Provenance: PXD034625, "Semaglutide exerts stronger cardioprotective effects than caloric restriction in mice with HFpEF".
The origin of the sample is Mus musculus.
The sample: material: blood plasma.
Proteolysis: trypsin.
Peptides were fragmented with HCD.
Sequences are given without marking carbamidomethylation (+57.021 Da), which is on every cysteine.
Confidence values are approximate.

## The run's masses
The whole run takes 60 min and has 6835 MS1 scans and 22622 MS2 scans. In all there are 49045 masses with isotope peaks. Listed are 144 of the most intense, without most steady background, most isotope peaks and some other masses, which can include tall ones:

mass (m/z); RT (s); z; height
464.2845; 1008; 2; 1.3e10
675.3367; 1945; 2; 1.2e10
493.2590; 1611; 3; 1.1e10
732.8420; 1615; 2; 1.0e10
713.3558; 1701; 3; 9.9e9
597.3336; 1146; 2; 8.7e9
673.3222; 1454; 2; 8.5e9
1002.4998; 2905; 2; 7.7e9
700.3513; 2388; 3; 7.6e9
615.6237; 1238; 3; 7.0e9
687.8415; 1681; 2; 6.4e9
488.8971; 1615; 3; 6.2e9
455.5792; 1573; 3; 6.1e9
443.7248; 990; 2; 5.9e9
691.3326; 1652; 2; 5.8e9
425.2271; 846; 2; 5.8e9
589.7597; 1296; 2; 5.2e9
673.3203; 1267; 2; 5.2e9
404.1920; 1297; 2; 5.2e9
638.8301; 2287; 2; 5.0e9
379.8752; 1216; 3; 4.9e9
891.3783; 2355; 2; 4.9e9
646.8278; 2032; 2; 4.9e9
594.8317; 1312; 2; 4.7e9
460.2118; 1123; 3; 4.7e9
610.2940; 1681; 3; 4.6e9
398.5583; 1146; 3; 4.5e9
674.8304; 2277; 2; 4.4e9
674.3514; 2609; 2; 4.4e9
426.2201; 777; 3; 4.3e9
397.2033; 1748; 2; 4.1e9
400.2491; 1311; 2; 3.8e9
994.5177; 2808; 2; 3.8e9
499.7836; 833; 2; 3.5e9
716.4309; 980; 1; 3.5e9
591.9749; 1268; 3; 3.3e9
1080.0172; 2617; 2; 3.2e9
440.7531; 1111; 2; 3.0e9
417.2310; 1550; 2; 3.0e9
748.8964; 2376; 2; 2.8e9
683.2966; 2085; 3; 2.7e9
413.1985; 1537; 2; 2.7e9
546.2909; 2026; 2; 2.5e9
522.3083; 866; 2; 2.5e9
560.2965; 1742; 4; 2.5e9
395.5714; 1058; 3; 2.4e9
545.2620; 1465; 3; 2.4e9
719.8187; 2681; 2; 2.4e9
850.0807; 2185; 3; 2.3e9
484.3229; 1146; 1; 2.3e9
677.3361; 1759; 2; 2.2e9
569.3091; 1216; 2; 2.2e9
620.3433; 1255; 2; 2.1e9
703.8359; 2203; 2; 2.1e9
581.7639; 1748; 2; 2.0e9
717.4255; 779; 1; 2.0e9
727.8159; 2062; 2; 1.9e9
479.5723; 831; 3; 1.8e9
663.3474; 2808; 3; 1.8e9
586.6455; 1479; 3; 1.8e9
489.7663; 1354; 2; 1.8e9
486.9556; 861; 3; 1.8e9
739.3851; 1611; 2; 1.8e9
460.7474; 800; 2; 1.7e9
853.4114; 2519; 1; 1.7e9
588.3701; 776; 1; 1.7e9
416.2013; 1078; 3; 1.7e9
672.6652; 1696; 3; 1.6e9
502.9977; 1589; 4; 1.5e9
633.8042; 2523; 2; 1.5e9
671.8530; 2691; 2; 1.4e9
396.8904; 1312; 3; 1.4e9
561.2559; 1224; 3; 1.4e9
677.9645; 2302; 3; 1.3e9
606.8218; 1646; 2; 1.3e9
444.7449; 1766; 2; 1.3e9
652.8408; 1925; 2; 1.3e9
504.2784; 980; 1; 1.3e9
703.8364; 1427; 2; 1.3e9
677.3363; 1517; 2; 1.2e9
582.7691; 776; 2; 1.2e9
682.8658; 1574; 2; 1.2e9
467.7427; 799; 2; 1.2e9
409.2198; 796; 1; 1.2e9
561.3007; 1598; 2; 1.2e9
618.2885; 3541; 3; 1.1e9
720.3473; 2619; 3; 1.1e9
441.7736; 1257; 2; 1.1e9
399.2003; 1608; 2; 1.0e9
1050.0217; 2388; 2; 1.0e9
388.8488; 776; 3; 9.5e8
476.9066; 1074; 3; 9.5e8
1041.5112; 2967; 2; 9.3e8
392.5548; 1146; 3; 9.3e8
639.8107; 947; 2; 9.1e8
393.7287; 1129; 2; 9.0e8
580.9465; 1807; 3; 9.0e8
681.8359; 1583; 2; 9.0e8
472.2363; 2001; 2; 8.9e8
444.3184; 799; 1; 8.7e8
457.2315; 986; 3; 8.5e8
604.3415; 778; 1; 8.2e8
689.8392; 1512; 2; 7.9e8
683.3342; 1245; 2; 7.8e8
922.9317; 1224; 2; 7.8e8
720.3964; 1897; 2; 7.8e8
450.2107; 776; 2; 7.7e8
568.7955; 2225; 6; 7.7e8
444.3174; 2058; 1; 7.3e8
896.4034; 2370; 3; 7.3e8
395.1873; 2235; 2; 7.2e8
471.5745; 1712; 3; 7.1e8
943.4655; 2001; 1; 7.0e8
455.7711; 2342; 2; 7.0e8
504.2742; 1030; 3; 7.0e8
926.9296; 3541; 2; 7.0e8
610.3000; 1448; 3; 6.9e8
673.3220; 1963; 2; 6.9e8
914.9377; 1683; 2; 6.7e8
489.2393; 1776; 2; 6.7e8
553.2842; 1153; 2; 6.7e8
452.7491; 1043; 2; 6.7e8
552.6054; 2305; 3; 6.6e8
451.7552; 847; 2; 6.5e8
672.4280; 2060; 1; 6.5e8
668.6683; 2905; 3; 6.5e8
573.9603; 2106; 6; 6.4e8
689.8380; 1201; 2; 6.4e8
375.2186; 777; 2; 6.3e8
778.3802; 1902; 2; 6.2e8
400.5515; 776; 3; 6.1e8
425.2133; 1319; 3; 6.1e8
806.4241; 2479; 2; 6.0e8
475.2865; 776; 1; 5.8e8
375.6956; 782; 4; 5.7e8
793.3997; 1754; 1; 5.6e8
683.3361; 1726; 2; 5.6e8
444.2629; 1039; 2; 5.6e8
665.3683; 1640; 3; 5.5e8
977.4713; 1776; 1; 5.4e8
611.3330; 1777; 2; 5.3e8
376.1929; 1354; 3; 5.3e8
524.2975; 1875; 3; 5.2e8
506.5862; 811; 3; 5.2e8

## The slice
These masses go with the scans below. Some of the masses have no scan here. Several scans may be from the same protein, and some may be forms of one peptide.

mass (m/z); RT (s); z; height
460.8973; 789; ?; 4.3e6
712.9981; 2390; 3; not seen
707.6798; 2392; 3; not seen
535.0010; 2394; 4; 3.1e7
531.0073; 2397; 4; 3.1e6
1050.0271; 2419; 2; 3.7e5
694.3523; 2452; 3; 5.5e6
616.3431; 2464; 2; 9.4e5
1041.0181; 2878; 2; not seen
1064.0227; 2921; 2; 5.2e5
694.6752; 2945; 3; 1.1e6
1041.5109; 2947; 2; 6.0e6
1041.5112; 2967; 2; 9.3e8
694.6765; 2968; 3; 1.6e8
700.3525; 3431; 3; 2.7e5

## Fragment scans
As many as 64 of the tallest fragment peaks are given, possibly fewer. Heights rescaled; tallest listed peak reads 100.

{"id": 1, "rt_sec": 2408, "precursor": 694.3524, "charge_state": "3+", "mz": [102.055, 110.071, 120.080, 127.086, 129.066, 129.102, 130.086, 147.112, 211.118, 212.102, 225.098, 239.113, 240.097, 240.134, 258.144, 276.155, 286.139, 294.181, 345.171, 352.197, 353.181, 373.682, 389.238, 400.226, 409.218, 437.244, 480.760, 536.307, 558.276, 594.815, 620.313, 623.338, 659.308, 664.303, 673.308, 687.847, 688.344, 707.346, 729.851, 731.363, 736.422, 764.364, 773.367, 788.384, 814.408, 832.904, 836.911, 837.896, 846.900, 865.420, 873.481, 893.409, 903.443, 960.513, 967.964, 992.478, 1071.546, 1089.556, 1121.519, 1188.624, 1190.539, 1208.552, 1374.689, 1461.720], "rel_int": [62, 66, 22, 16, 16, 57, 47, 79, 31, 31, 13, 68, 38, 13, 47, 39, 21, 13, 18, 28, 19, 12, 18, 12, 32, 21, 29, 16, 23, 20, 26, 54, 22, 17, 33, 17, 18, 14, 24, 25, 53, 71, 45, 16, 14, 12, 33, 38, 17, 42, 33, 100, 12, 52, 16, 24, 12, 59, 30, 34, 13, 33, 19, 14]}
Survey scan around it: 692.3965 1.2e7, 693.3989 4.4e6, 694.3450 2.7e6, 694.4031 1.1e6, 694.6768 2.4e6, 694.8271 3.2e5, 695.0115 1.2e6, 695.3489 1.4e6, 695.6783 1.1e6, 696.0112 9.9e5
Call: none found

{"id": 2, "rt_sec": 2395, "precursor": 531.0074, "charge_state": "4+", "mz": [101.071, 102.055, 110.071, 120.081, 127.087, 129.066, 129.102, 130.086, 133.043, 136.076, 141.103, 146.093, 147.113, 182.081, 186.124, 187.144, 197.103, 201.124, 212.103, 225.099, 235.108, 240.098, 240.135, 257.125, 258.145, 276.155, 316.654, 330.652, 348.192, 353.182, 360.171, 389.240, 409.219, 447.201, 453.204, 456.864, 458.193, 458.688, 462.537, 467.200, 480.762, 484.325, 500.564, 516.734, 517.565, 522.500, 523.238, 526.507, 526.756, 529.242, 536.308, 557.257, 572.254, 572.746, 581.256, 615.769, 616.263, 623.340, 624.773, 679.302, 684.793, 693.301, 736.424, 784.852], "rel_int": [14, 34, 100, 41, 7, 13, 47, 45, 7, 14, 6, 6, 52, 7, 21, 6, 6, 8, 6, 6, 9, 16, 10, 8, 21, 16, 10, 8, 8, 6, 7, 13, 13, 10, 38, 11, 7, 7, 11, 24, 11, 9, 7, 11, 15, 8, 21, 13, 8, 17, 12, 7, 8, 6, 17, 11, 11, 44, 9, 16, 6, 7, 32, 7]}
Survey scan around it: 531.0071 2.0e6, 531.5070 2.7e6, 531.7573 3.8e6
Call: QQLGPNSGEVESHLSFLEK plus a sodium ion in place of a proton (+21.982 Da), site not determined (confidence 40%)
Source protein: Apolipoprotein A-IV (Apoa4, P06728), if the peptide is right
Annotated peaks: 147.11 [y1], 276.16 [y2], 389.24 [y3], 536.31 [y4], 623.34 [y5], 736.42 [y6], 480.76 [y8++], 257.13 [b2], 693.30 [b13++], 129.10 [y1-H2O], 130.09 [y1-NH3], 258.15 [y2-H2O], 240.10 [b2-NH3], 353.18 [b3-NH3], 409.22 [b4-H2O], 684.79 [b13-NH3++], 784.85 [b15-NH3++], 101.07 [a1], 526.51 [prec-H2O++++], 526.76 [prec-NH3++++], 197.10 [SH-CO internal], 201.12 [LS internal], 212.10 [PN internal], 225.10 [SH internal], 235.11 [SF internal], 348.19 [LSF internal], 102.06 [Imm-E], 110.07 [Imm-H], 120.08 [Imm-F]

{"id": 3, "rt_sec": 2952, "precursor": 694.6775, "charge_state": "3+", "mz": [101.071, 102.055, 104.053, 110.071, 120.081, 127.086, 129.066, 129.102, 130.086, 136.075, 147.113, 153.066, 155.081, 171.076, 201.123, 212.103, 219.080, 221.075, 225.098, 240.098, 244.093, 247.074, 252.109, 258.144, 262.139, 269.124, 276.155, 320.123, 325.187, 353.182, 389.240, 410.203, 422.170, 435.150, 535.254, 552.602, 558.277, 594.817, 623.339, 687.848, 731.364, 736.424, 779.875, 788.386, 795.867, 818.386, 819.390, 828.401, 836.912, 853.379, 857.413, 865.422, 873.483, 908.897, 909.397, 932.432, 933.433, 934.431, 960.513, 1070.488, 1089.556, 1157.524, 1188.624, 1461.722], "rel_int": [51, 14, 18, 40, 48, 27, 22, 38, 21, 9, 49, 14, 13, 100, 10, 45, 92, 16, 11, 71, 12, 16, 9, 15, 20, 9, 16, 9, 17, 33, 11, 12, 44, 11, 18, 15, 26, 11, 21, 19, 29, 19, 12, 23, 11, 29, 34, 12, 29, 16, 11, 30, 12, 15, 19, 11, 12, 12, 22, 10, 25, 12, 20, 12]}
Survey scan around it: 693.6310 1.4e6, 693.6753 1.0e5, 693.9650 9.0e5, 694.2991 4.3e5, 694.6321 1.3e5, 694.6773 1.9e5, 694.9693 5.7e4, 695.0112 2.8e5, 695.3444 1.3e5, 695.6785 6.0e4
Call: [Gln->pyro-Glu]-QQLGPNSGEVESHLSFLEK (confidence 99%)
Source protein: Apolipoprotein A-IV (Apoa4, P06728)
Annotated peaks: 147.11 [y1], 276.16 [y2], 389.24 [y3], 623.34 [y5], 736.42 [y6], 873.48 [y7], 960.51 [y8], 1089.56 [y9], 1188.62 [y10], 594.82 [y10++], 687.85 [y12++], 1461.72 [y13], 731.36 [y13++], 788.39 [y14++], 836.91 [y15++], 865.42 [y16++], 240.10 [b2], 353.18 [b3], 410.20 [b4], 129.10 [y1-H2O], 130.09 [y1-NH3], 258.14 [y2-H2O], 779.88 [y14-NH3++], 828.40 [y15-NH3++], 212.10 [a2], 325.19 [a3], 127.09 [GP-CO internal], 155.08 [GP internal], 201.12 [LS internal], 225.10 [SH internal], 269.12 [GPN internal], 101.07 [Imm-Q], 102.06 [Imm-E], 110.07 [Imm-H], 120.08 [Imm-F]
Probably co-isolated: DMQDGFDISHNPWICDK [z=3] - 247.07 [b2], 262.14 [y2], 422.17 [y3], 535.25 [y4], 818.39 [y6], 932.43 [y7]

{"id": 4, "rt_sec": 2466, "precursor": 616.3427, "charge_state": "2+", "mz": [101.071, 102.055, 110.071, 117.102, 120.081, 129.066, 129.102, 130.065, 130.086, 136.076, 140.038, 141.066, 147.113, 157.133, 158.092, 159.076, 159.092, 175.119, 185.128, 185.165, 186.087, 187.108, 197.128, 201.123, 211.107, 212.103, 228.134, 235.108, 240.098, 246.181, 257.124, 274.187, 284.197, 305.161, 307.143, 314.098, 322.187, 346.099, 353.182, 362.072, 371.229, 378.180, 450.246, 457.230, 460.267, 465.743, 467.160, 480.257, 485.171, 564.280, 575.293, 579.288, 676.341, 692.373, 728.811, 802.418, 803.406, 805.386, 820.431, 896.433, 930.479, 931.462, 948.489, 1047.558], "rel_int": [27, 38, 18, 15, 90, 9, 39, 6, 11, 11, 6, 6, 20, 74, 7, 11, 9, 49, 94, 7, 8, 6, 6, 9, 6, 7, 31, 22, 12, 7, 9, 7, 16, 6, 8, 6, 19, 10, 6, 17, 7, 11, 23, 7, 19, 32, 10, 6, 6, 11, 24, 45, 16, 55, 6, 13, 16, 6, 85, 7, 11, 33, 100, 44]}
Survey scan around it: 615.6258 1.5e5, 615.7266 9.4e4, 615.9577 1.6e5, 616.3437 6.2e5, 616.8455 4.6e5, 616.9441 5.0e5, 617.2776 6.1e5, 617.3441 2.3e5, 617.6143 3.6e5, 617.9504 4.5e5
Call: ALVQQLEQFR (confidence 99%)
Source protein: Apolipoprotein A-IV (Apoa4, P06728)
Annotated peaks: 175.12 [y1], 322.19 [y2], 450.25 [y3], 579.29 [y4], 692.37 [y5], 820.43 [y6], 948.49 [y7], 1047.56 [y8], 185.13 [b2], 284.20 [b3], 158.09 [y1-NH3], 305.16 [y2-NH3], 802.42 [y6-H2O], 803.41 [y6-NH3], 930.48 [y7-H2O], 931.46 [y7-NH3], 465.74 [y7-H2O++], 157.13 [a2], 228.13 [VQ internal], 257.12 [QQ internal], 101.07 [Imm-Q], 102.06 [Imm-E], 120.08 [Imm-F]

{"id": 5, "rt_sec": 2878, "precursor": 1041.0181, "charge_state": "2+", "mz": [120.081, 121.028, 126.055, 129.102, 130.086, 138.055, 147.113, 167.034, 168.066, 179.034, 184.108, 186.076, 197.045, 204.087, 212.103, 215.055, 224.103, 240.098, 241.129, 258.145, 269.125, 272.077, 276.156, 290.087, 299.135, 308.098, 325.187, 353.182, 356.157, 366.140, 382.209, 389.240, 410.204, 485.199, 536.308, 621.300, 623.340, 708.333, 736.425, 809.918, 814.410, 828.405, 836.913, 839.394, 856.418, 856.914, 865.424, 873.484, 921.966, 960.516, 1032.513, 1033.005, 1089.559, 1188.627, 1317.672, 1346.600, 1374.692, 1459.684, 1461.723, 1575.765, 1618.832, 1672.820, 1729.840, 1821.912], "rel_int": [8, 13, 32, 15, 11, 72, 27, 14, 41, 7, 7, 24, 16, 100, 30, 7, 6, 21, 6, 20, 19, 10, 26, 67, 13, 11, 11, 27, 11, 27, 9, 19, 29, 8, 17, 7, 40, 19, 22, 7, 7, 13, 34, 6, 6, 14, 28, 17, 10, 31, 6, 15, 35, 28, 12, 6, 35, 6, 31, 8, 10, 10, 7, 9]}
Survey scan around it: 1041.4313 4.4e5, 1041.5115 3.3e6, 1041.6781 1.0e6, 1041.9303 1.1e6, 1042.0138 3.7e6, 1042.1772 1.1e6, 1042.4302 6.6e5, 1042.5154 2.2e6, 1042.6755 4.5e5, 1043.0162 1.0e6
Call: no reliable match

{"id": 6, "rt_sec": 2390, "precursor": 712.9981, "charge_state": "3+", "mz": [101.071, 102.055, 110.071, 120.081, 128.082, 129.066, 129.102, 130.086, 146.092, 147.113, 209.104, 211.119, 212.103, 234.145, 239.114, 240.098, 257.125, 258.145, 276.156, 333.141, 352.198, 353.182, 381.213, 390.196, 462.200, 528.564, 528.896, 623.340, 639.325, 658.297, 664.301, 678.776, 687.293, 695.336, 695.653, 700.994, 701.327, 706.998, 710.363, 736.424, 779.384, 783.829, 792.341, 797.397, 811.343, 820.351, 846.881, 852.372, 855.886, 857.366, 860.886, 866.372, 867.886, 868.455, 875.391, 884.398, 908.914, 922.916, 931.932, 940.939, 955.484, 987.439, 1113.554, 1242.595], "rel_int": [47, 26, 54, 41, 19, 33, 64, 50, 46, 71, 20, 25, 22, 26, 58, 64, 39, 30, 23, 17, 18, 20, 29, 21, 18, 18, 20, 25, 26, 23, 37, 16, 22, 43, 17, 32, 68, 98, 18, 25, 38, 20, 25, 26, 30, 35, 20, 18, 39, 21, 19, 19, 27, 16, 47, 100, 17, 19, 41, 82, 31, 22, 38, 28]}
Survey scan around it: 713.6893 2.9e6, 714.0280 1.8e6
Call: QQLGPNSGEVESHLSFLEK and a calcium ion in place of two protons (+37.947 Da), position not fixed by the fragments (confidence 40%)
Source protein: Apolipoprotein A-IV (Apoa4, P06728), if the peptide is right
Annotated peaks: 147.11 [y1], 276.16 [y2], 623.34 [y5], 736.42 [y6], 855.89 [y15++], 884.40 [y16++], 940.94 [y17++], 257.13 [b2], 129.10 [y1-H2O], 130.09 [y1-NH3], 258.15 [y2-H2O], 846.88 [y15-H2O++], 875.39 [y16-H2O++], 931.93 [y17-H2O++], 239.11 [b2-H2O], 240.10 [b2-NH3], 352.20 [b3-H2O], 353.18 [b3-NH3], 792.34 [b15-H2O++], 866.37 [b16-NH3++], 922.92 [b17-NH3++], 987.44 [b18-NH3++], 101.07 [a1], 707.00 [prec-H2O+++], 212.10 [PN internal], 102.06 [Imm-E], 110.07 [Imm-H], 120.08 [Imm-F]

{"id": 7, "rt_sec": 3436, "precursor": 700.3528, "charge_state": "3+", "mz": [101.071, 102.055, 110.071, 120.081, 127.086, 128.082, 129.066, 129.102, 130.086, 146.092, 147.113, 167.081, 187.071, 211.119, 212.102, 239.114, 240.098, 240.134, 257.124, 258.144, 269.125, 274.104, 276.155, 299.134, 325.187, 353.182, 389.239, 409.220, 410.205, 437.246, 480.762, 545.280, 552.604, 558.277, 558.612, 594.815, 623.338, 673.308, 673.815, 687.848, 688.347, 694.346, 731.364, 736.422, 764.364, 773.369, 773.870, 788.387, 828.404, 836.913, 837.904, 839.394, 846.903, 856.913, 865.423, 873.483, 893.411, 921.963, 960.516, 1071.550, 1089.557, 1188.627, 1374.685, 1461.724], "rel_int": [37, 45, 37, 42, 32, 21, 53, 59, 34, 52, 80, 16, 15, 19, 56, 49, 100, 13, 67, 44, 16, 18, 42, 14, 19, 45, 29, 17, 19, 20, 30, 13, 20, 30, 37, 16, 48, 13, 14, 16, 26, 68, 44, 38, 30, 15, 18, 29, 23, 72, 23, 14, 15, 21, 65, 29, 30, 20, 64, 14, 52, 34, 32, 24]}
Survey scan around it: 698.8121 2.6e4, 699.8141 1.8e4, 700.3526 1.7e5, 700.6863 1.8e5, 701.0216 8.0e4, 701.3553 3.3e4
Relative to scan 3, the neutral mass is about 17.03 Da heavier. Recurring here: scan 3's y10, y10++, y12++, y13, y13++, y14++, y15++ and y16++. Moved by the same mass: that scan's b2 to 257.12.
Call: QQLGPNSGEVESHLSFLEK (confidence 99%)
Source protein: Apolipoprotein A-IV (Apoa4, P06728)
Annotated peaks: 147.11 [y1], 276.16 [y2], 389.24 [y3], 623.34 [y5], 736.42 [y6], 873.48 [y7], 437.25 [y7++], 960.52 [y8], 480.76 [y8++], 1089.56 [y9], 545.28 [y9++], 1188.63 [y10], 594.82 [y10++], 1374.69 [y12], 687.85 [y12++], 1461.72 [y13], 731.36 [y13++], 788.39 [y14++], 836.91 [y15++], 865.42 [y16++], 921.96 [y17++], 257.12 [b2], 129.10 [y1-H2O], 130.09 [y1-NH3], 258.14 [y2-H2O], 1071.55 [y9-H2O], 828.40 [y15-NH3++], 856.91 [y16-NH3++], 239.11 [b2-H2O], 240.10 [b2-NH3], 353.18 [b3-NH3], 409.22 [b4-H2O], 410.21 [b4-NH3], 764.36 [b8-H2O], 893.41 [b9-H2O], 673.31 [b13-H2O++], 773.37 [b15-H2O++], 846.90 [b16-H2O++], 101.07 [a1], 694.35 [prec-H2O+++], 187.07 [GE internal], 212.10 [PN internal], 269.13 [GPN internal], 274.10 [SGE internal], 299.13 [PNS internal], 102.06 [Imm-E], 110.07 [Imm-H], 120.08 [Imm-F], 673.82 [b13-H2O++ 13C], 688.35 [y12++ 13C], 773.87 [b15-H2O++ 13C]

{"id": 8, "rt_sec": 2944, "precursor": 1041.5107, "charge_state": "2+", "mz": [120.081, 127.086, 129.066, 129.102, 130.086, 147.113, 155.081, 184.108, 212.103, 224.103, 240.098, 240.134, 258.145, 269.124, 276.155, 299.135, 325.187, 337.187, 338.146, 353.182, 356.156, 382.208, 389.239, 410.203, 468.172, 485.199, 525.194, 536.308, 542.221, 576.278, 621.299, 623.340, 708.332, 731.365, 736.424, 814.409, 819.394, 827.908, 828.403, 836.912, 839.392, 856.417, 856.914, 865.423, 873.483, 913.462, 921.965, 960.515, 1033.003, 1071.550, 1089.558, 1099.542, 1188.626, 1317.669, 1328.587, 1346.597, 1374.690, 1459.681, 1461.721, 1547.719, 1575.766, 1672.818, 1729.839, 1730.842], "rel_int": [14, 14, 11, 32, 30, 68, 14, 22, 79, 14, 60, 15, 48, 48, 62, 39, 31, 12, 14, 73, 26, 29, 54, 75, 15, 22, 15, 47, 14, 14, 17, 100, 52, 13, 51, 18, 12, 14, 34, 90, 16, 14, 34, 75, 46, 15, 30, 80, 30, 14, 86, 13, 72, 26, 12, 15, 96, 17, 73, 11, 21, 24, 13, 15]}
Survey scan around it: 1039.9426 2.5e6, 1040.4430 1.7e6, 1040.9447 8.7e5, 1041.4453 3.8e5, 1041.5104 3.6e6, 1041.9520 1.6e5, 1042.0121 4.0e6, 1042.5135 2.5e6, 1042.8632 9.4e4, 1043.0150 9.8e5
The same neutral mass as scan 3, at another charge and at about the same time. The peaks in common include scan 3's y7, y8, y9, y10, y13, y13++, y15++ and y16++.
Call: [Gln->pyro-Glu]-QQLGPNSGEVESHLSFLEK (confidence 99%)
Source protein: Apolipoprotein A-IV (Apoa4, P06728)
Annotated peaks: 147.11 [y1], 276.16 [y2], 389.24 [y3], 536.31 [y4], 623.34 [y5], 736.42 [y6], 873.48 [y7], 960.52 [y8], 1089.56 [y9], 1188.63 [y10], 1317.67 [y11], 1374.69 [y12], 1461.72 [y13], 731.37 [y13++], 1575.77 [y14], 1672.82 [y15], 836.91 [y15++], 1729.84 [y16], 865.42 [y16++], 921.97 [y17++], 240.10 [b2], 353.18 [b3], 410.20 [b4], 621.30 [b6], 708.33 [b7], 1346.60 [b13], 1459.68 [b14], 129.10 [y1-H2O], 130.09 [y1-NH3], 258.15 [y2-H2O], 1071.55 [y9-H2O], 827.91 [y15-H2O++], 828.40 [y15-NH3++], 856.42 [y16-H2O++], 856.91 [y16-NH3++], 1328.59 [b13-H2O], 212.10 [a2], 325.19 [a3], 382.21 [a4], 1033.00 [prec-NH3++], 127.09 [GP-CO internal], 155.08 [GP internal], 269.12 [GPN internal], 299.14 [PNS internal], 356.16 [GPNS internal], 485.20 [PNSGE internal], 120.08 [Imm-F], 1730.84 [y16 13C]

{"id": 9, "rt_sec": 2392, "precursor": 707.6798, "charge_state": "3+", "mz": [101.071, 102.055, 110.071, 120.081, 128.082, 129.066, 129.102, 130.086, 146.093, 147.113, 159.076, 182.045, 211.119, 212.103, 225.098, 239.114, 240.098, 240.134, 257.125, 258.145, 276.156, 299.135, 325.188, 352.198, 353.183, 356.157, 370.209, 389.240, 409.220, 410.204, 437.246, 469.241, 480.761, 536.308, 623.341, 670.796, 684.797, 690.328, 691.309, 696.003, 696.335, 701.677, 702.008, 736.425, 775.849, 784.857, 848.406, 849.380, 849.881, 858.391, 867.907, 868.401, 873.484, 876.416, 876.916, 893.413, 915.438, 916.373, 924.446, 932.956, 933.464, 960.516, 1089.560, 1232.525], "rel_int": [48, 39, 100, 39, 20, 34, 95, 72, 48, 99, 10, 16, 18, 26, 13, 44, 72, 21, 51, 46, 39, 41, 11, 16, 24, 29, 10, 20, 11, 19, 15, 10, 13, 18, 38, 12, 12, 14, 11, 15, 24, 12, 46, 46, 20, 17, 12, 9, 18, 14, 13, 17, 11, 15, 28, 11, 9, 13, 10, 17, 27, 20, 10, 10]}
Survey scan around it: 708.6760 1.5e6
Against scan 7, the neutral mass is about 21.98 Da heavier. Shared peaks include that scan's y3, y5, y6, y7, y7++, y8, y8++ and y9. Moved by the same mass, divided by the ion's charge: that scan's y16++ to 876.42, y17++ to 932.96.
Call: QQLGPNSGEVESHLSFLEK with a sodium ion in place of a proton (+21.982 Da); the site is not settled (confidence 90%)
Source protein: Apolipoprotein A-IV (Apoa4, P06728)
Annotated peaks: 147.11 [y1], 276.16 [y2], 389.24 [y3], 536.31 [y4], 623.34 [y5], 736.43 [y6], 873.48 [y7], 437.25 [y7++], 960.52 [y8], 480.76 [y8++], 1089.56 [y9], 876.42 [y16++], 932.96 [y17++], 257.13 [b2], 370.21 [b3], 129.10 [y1-H2O], 130.09 [y1-NH3], 258.15 [y2-H2O], 690.33 [y12-NH3++], 867.91 [y16-NH3++], 924.45 [y17-NH3++], 239.11 [b2-H2O], 240.10 [b2-NH3], 352.20 [b3-H2O], 353.18 [b3-NH3], 409.22 [b4-H2O], 410.20 [b4-NH3], 916.37 [b9-NH3], 684.80 [b13-NH3++], 784.86 [b15-NH3++], 858.39 [b16-NH3++], 101.07 [a1], 701.68 [prec-H2O+++], 702.01 [prec-NH3+++], 212.10 [PN internal], 225.10 [SH internal], 299.14 [PNS internal], 356.16 [GPNS internal], 102.06 [Imm-E], 110.07 [Imm-H], 120.08 [Imm-F], 868.40 [y16-NH3++ 13C], 876.92 [y16++ 13C], 933.46 [y17++ 13C]

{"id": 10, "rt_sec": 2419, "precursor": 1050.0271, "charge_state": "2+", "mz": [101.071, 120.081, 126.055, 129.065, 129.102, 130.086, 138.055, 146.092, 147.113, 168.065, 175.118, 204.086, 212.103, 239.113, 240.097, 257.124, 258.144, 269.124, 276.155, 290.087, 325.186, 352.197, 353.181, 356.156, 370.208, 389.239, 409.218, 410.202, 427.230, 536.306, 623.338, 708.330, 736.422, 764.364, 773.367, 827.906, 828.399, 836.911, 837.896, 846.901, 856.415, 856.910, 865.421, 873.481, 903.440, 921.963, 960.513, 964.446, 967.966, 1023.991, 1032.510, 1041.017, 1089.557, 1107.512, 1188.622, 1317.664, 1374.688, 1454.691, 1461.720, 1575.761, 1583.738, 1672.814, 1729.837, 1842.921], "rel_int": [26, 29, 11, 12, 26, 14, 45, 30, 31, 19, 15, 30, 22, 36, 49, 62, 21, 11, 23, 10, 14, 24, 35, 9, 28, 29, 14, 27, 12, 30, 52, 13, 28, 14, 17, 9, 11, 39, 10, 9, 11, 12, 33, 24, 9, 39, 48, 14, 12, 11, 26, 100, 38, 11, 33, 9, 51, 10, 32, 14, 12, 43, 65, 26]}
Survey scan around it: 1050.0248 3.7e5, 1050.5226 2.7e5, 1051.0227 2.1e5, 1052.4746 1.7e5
Same neutral mass as scan 7, at another charge, but 17 min earlier. The peaks in common include that scan's y8, y9, y10, y12, y13, y15++, y16++ and y17++.
Call: QQLGPNSGEVESHLSFLEK (confidence 99%)
Source protein: Apolipoprotein A-IV (Apoa4, P06728)
Annotated peaks: 147.11 [y1], 276.16 [y2], 389.24 [y3], 536.31 [y4], 623.34 [y5], 736.42 [y6], 873.48 [y7], 960.51 [y8], 1089.56 [y9], 1188.62 [y10], 1317.66 [y11], 1374.69 [y12], 1461.72 [y13], 1575.76 [y14], 1672.81 [y15], 836.91 [y15++], 1729.84 [y16], 865.42 [y16++], 1842.92 [y17], 921.96 [y17++], 257.12 [b2], 370.21 [b3], 427.23 [b4], 129.10 [y1-H2O], 130.09 [y1-NH3], 258.14 [y2-H2O], 827.91 [y15-H2O++], 828.40 [y15-NH3++], 856.42 [y16-H2O++], 856.91 [y16-NH3++], 239.11 [b2-H2O], 240.10 [b2-NH3], 352.20 [b3-H2O], 353.18 [b3-NH3], 409.22 [b4-H2O], 410.20 [b4-NH3], 708.33 [b7-NH3], 764.36 [b8-H2O], 773.37 [b15-H2O++], 846.90 [b16-H2O++], 903.44 [b17-H2O++], 967.97 [b18-H2O++], 101.07 [a1], 1041.02 [prec-H2O++], 212.10 [PN internal], 269.12 [GPN internal], 356.16 [GPNS internal], 120.08 [Imm-F]

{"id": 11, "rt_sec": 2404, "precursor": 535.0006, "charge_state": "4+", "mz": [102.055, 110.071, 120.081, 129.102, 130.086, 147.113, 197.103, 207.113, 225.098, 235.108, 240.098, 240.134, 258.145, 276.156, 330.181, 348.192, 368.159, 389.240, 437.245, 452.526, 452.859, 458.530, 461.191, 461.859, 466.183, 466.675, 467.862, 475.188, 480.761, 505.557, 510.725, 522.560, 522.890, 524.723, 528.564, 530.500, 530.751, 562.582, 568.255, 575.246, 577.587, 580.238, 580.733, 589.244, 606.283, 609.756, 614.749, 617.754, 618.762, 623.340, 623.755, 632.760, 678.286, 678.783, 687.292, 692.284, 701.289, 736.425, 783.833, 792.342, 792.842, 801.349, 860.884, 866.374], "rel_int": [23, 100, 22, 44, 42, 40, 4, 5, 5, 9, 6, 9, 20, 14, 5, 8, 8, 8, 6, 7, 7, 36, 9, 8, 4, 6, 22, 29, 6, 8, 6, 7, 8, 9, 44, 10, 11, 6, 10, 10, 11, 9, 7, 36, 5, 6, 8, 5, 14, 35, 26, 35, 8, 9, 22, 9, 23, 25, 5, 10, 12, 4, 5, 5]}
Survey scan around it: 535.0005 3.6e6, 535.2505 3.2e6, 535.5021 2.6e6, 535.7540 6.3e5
Call: QQLGPNSGEVESHLSFLEK with a calcium ion in place of two protons (+37.947 Da) (unlocalised) (confidence 40%)
Source protein: Apolipoprotein A-IV (Apoa4, P06728), if the peptide is right
Annotated peaks: 147.11 [y1], 276.16 [y2], 389.24 [y3], 623.34 [y5], 736.43 [y6], 437.25 [y7++], 480.76 [y8++], 701.29 [b13++], 801.35 [b15++], 129.10 [y1-H2O], 130.09 [y1-NH3], 258.15 [y2-H2O], 240.10 [b2-NH3], 692.28 [b13-H2O++], 792.34 [b15-H2O++], 792.84 [b15-NH3++], 866.37 [b16-NH3++], 530.50 [prec-H2O++++], 530.75 [prec-NH3++++], 197.10 [SH-CO internal], 207.11 [SF-CO internal], 225.10 [SH internal], 235.11 [SF internal], 330.18 [LSF-H2O internal], 348.19 [LSF internal], 102.06 [Imm-E], 110.07 [Imm-H], 120.08 [Imm-F]

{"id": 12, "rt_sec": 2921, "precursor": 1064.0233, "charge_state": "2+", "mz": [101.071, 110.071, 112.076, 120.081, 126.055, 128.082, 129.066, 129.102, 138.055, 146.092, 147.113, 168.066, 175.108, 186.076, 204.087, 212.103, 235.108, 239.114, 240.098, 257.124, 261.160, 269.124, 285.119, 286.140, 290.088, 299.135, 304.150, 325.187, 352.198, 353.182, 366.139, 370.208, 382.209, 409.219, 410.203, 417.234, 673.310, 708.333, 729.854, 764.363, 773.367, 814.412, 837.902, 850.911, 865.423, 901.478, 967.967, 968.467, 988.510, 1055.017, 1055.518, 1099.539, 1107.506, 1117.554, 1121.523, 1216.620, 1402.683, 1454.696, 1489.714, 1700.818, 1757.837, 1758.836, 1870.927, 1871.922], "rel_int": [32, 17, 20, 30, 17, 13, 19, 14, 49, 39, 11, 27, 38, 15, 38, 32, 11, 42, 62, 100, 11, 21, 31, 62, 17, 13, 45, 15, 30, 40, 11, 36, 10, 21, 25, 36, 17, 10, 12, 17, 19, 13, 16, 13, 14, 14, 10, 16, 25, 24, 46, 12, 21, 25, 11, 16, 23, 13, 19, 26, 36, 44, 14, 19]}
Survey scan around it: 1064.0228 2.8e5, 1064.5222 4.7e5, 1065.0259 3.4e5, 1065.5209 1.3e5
Call: not identified

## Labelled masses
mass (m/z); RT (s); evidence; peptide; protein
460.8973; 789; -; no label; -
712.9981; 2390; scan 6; QQLGPNSGEVESHLSFLEK plus a calcium ion in place of two protons (+37.947 Da), site not determined (only a guess); Apoa4, if the peptide is right
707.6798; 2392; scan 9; QQLGPNSGEVESHLSFLEK with a sodium ion in place of a proton (+21.982 Da); the site is not settled; Apoa4
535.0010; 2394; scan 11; QQLGPNSGEVESHLSFLEK with a calcium ion in place of two protons (+37.947 Da) (unlocalised) (only a guess); Apoa4, if the peptide is right
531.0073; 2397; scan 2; QQLGPNSGEVESHLSFLEK with a sodium ion in place of a proton (+21.982 Da) (unlocalised) (only a guess); Apoa4, if the peptide is right
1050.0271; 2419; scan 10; QQLGPNSGEVESHLSFLEK; Apoa4
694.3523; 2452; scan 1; no label; -
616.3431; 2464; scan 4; ALVQQLEQFR; Apoa4
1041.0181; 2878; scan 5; no label; -
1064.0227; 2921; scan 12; no label; -
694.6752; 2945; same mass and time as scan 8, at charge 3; [Gln->pyro-Glu]-QQLGPNSGEVESHLSFLEK; Apoa4
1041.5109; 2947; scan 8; [Gln->pyro-Glu]-QQLGPNSGEVESHLSFLEK; Apoa4
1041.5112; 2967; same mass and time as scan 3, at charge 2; [Gln->pyro-Glu]-QQLGPNSGEVESHLSFLEK; Apoa4
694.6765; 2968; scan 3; [Gln->pyro-Glu]-QQLGPNSGEVESHLSFLEK; Apoa4
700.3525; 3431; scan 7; QQLGPNSGEVESHLSFLEK; Apoa4

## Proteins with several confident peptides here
- Scans 3, 4, 7, 8, 9 and 10: 2 peptides of Apolipoprotein A-IV (Apoa4, P06728). These scans cover residues 317-345 of its 395 residues. Scans 2, 6 and 11 may belong here too.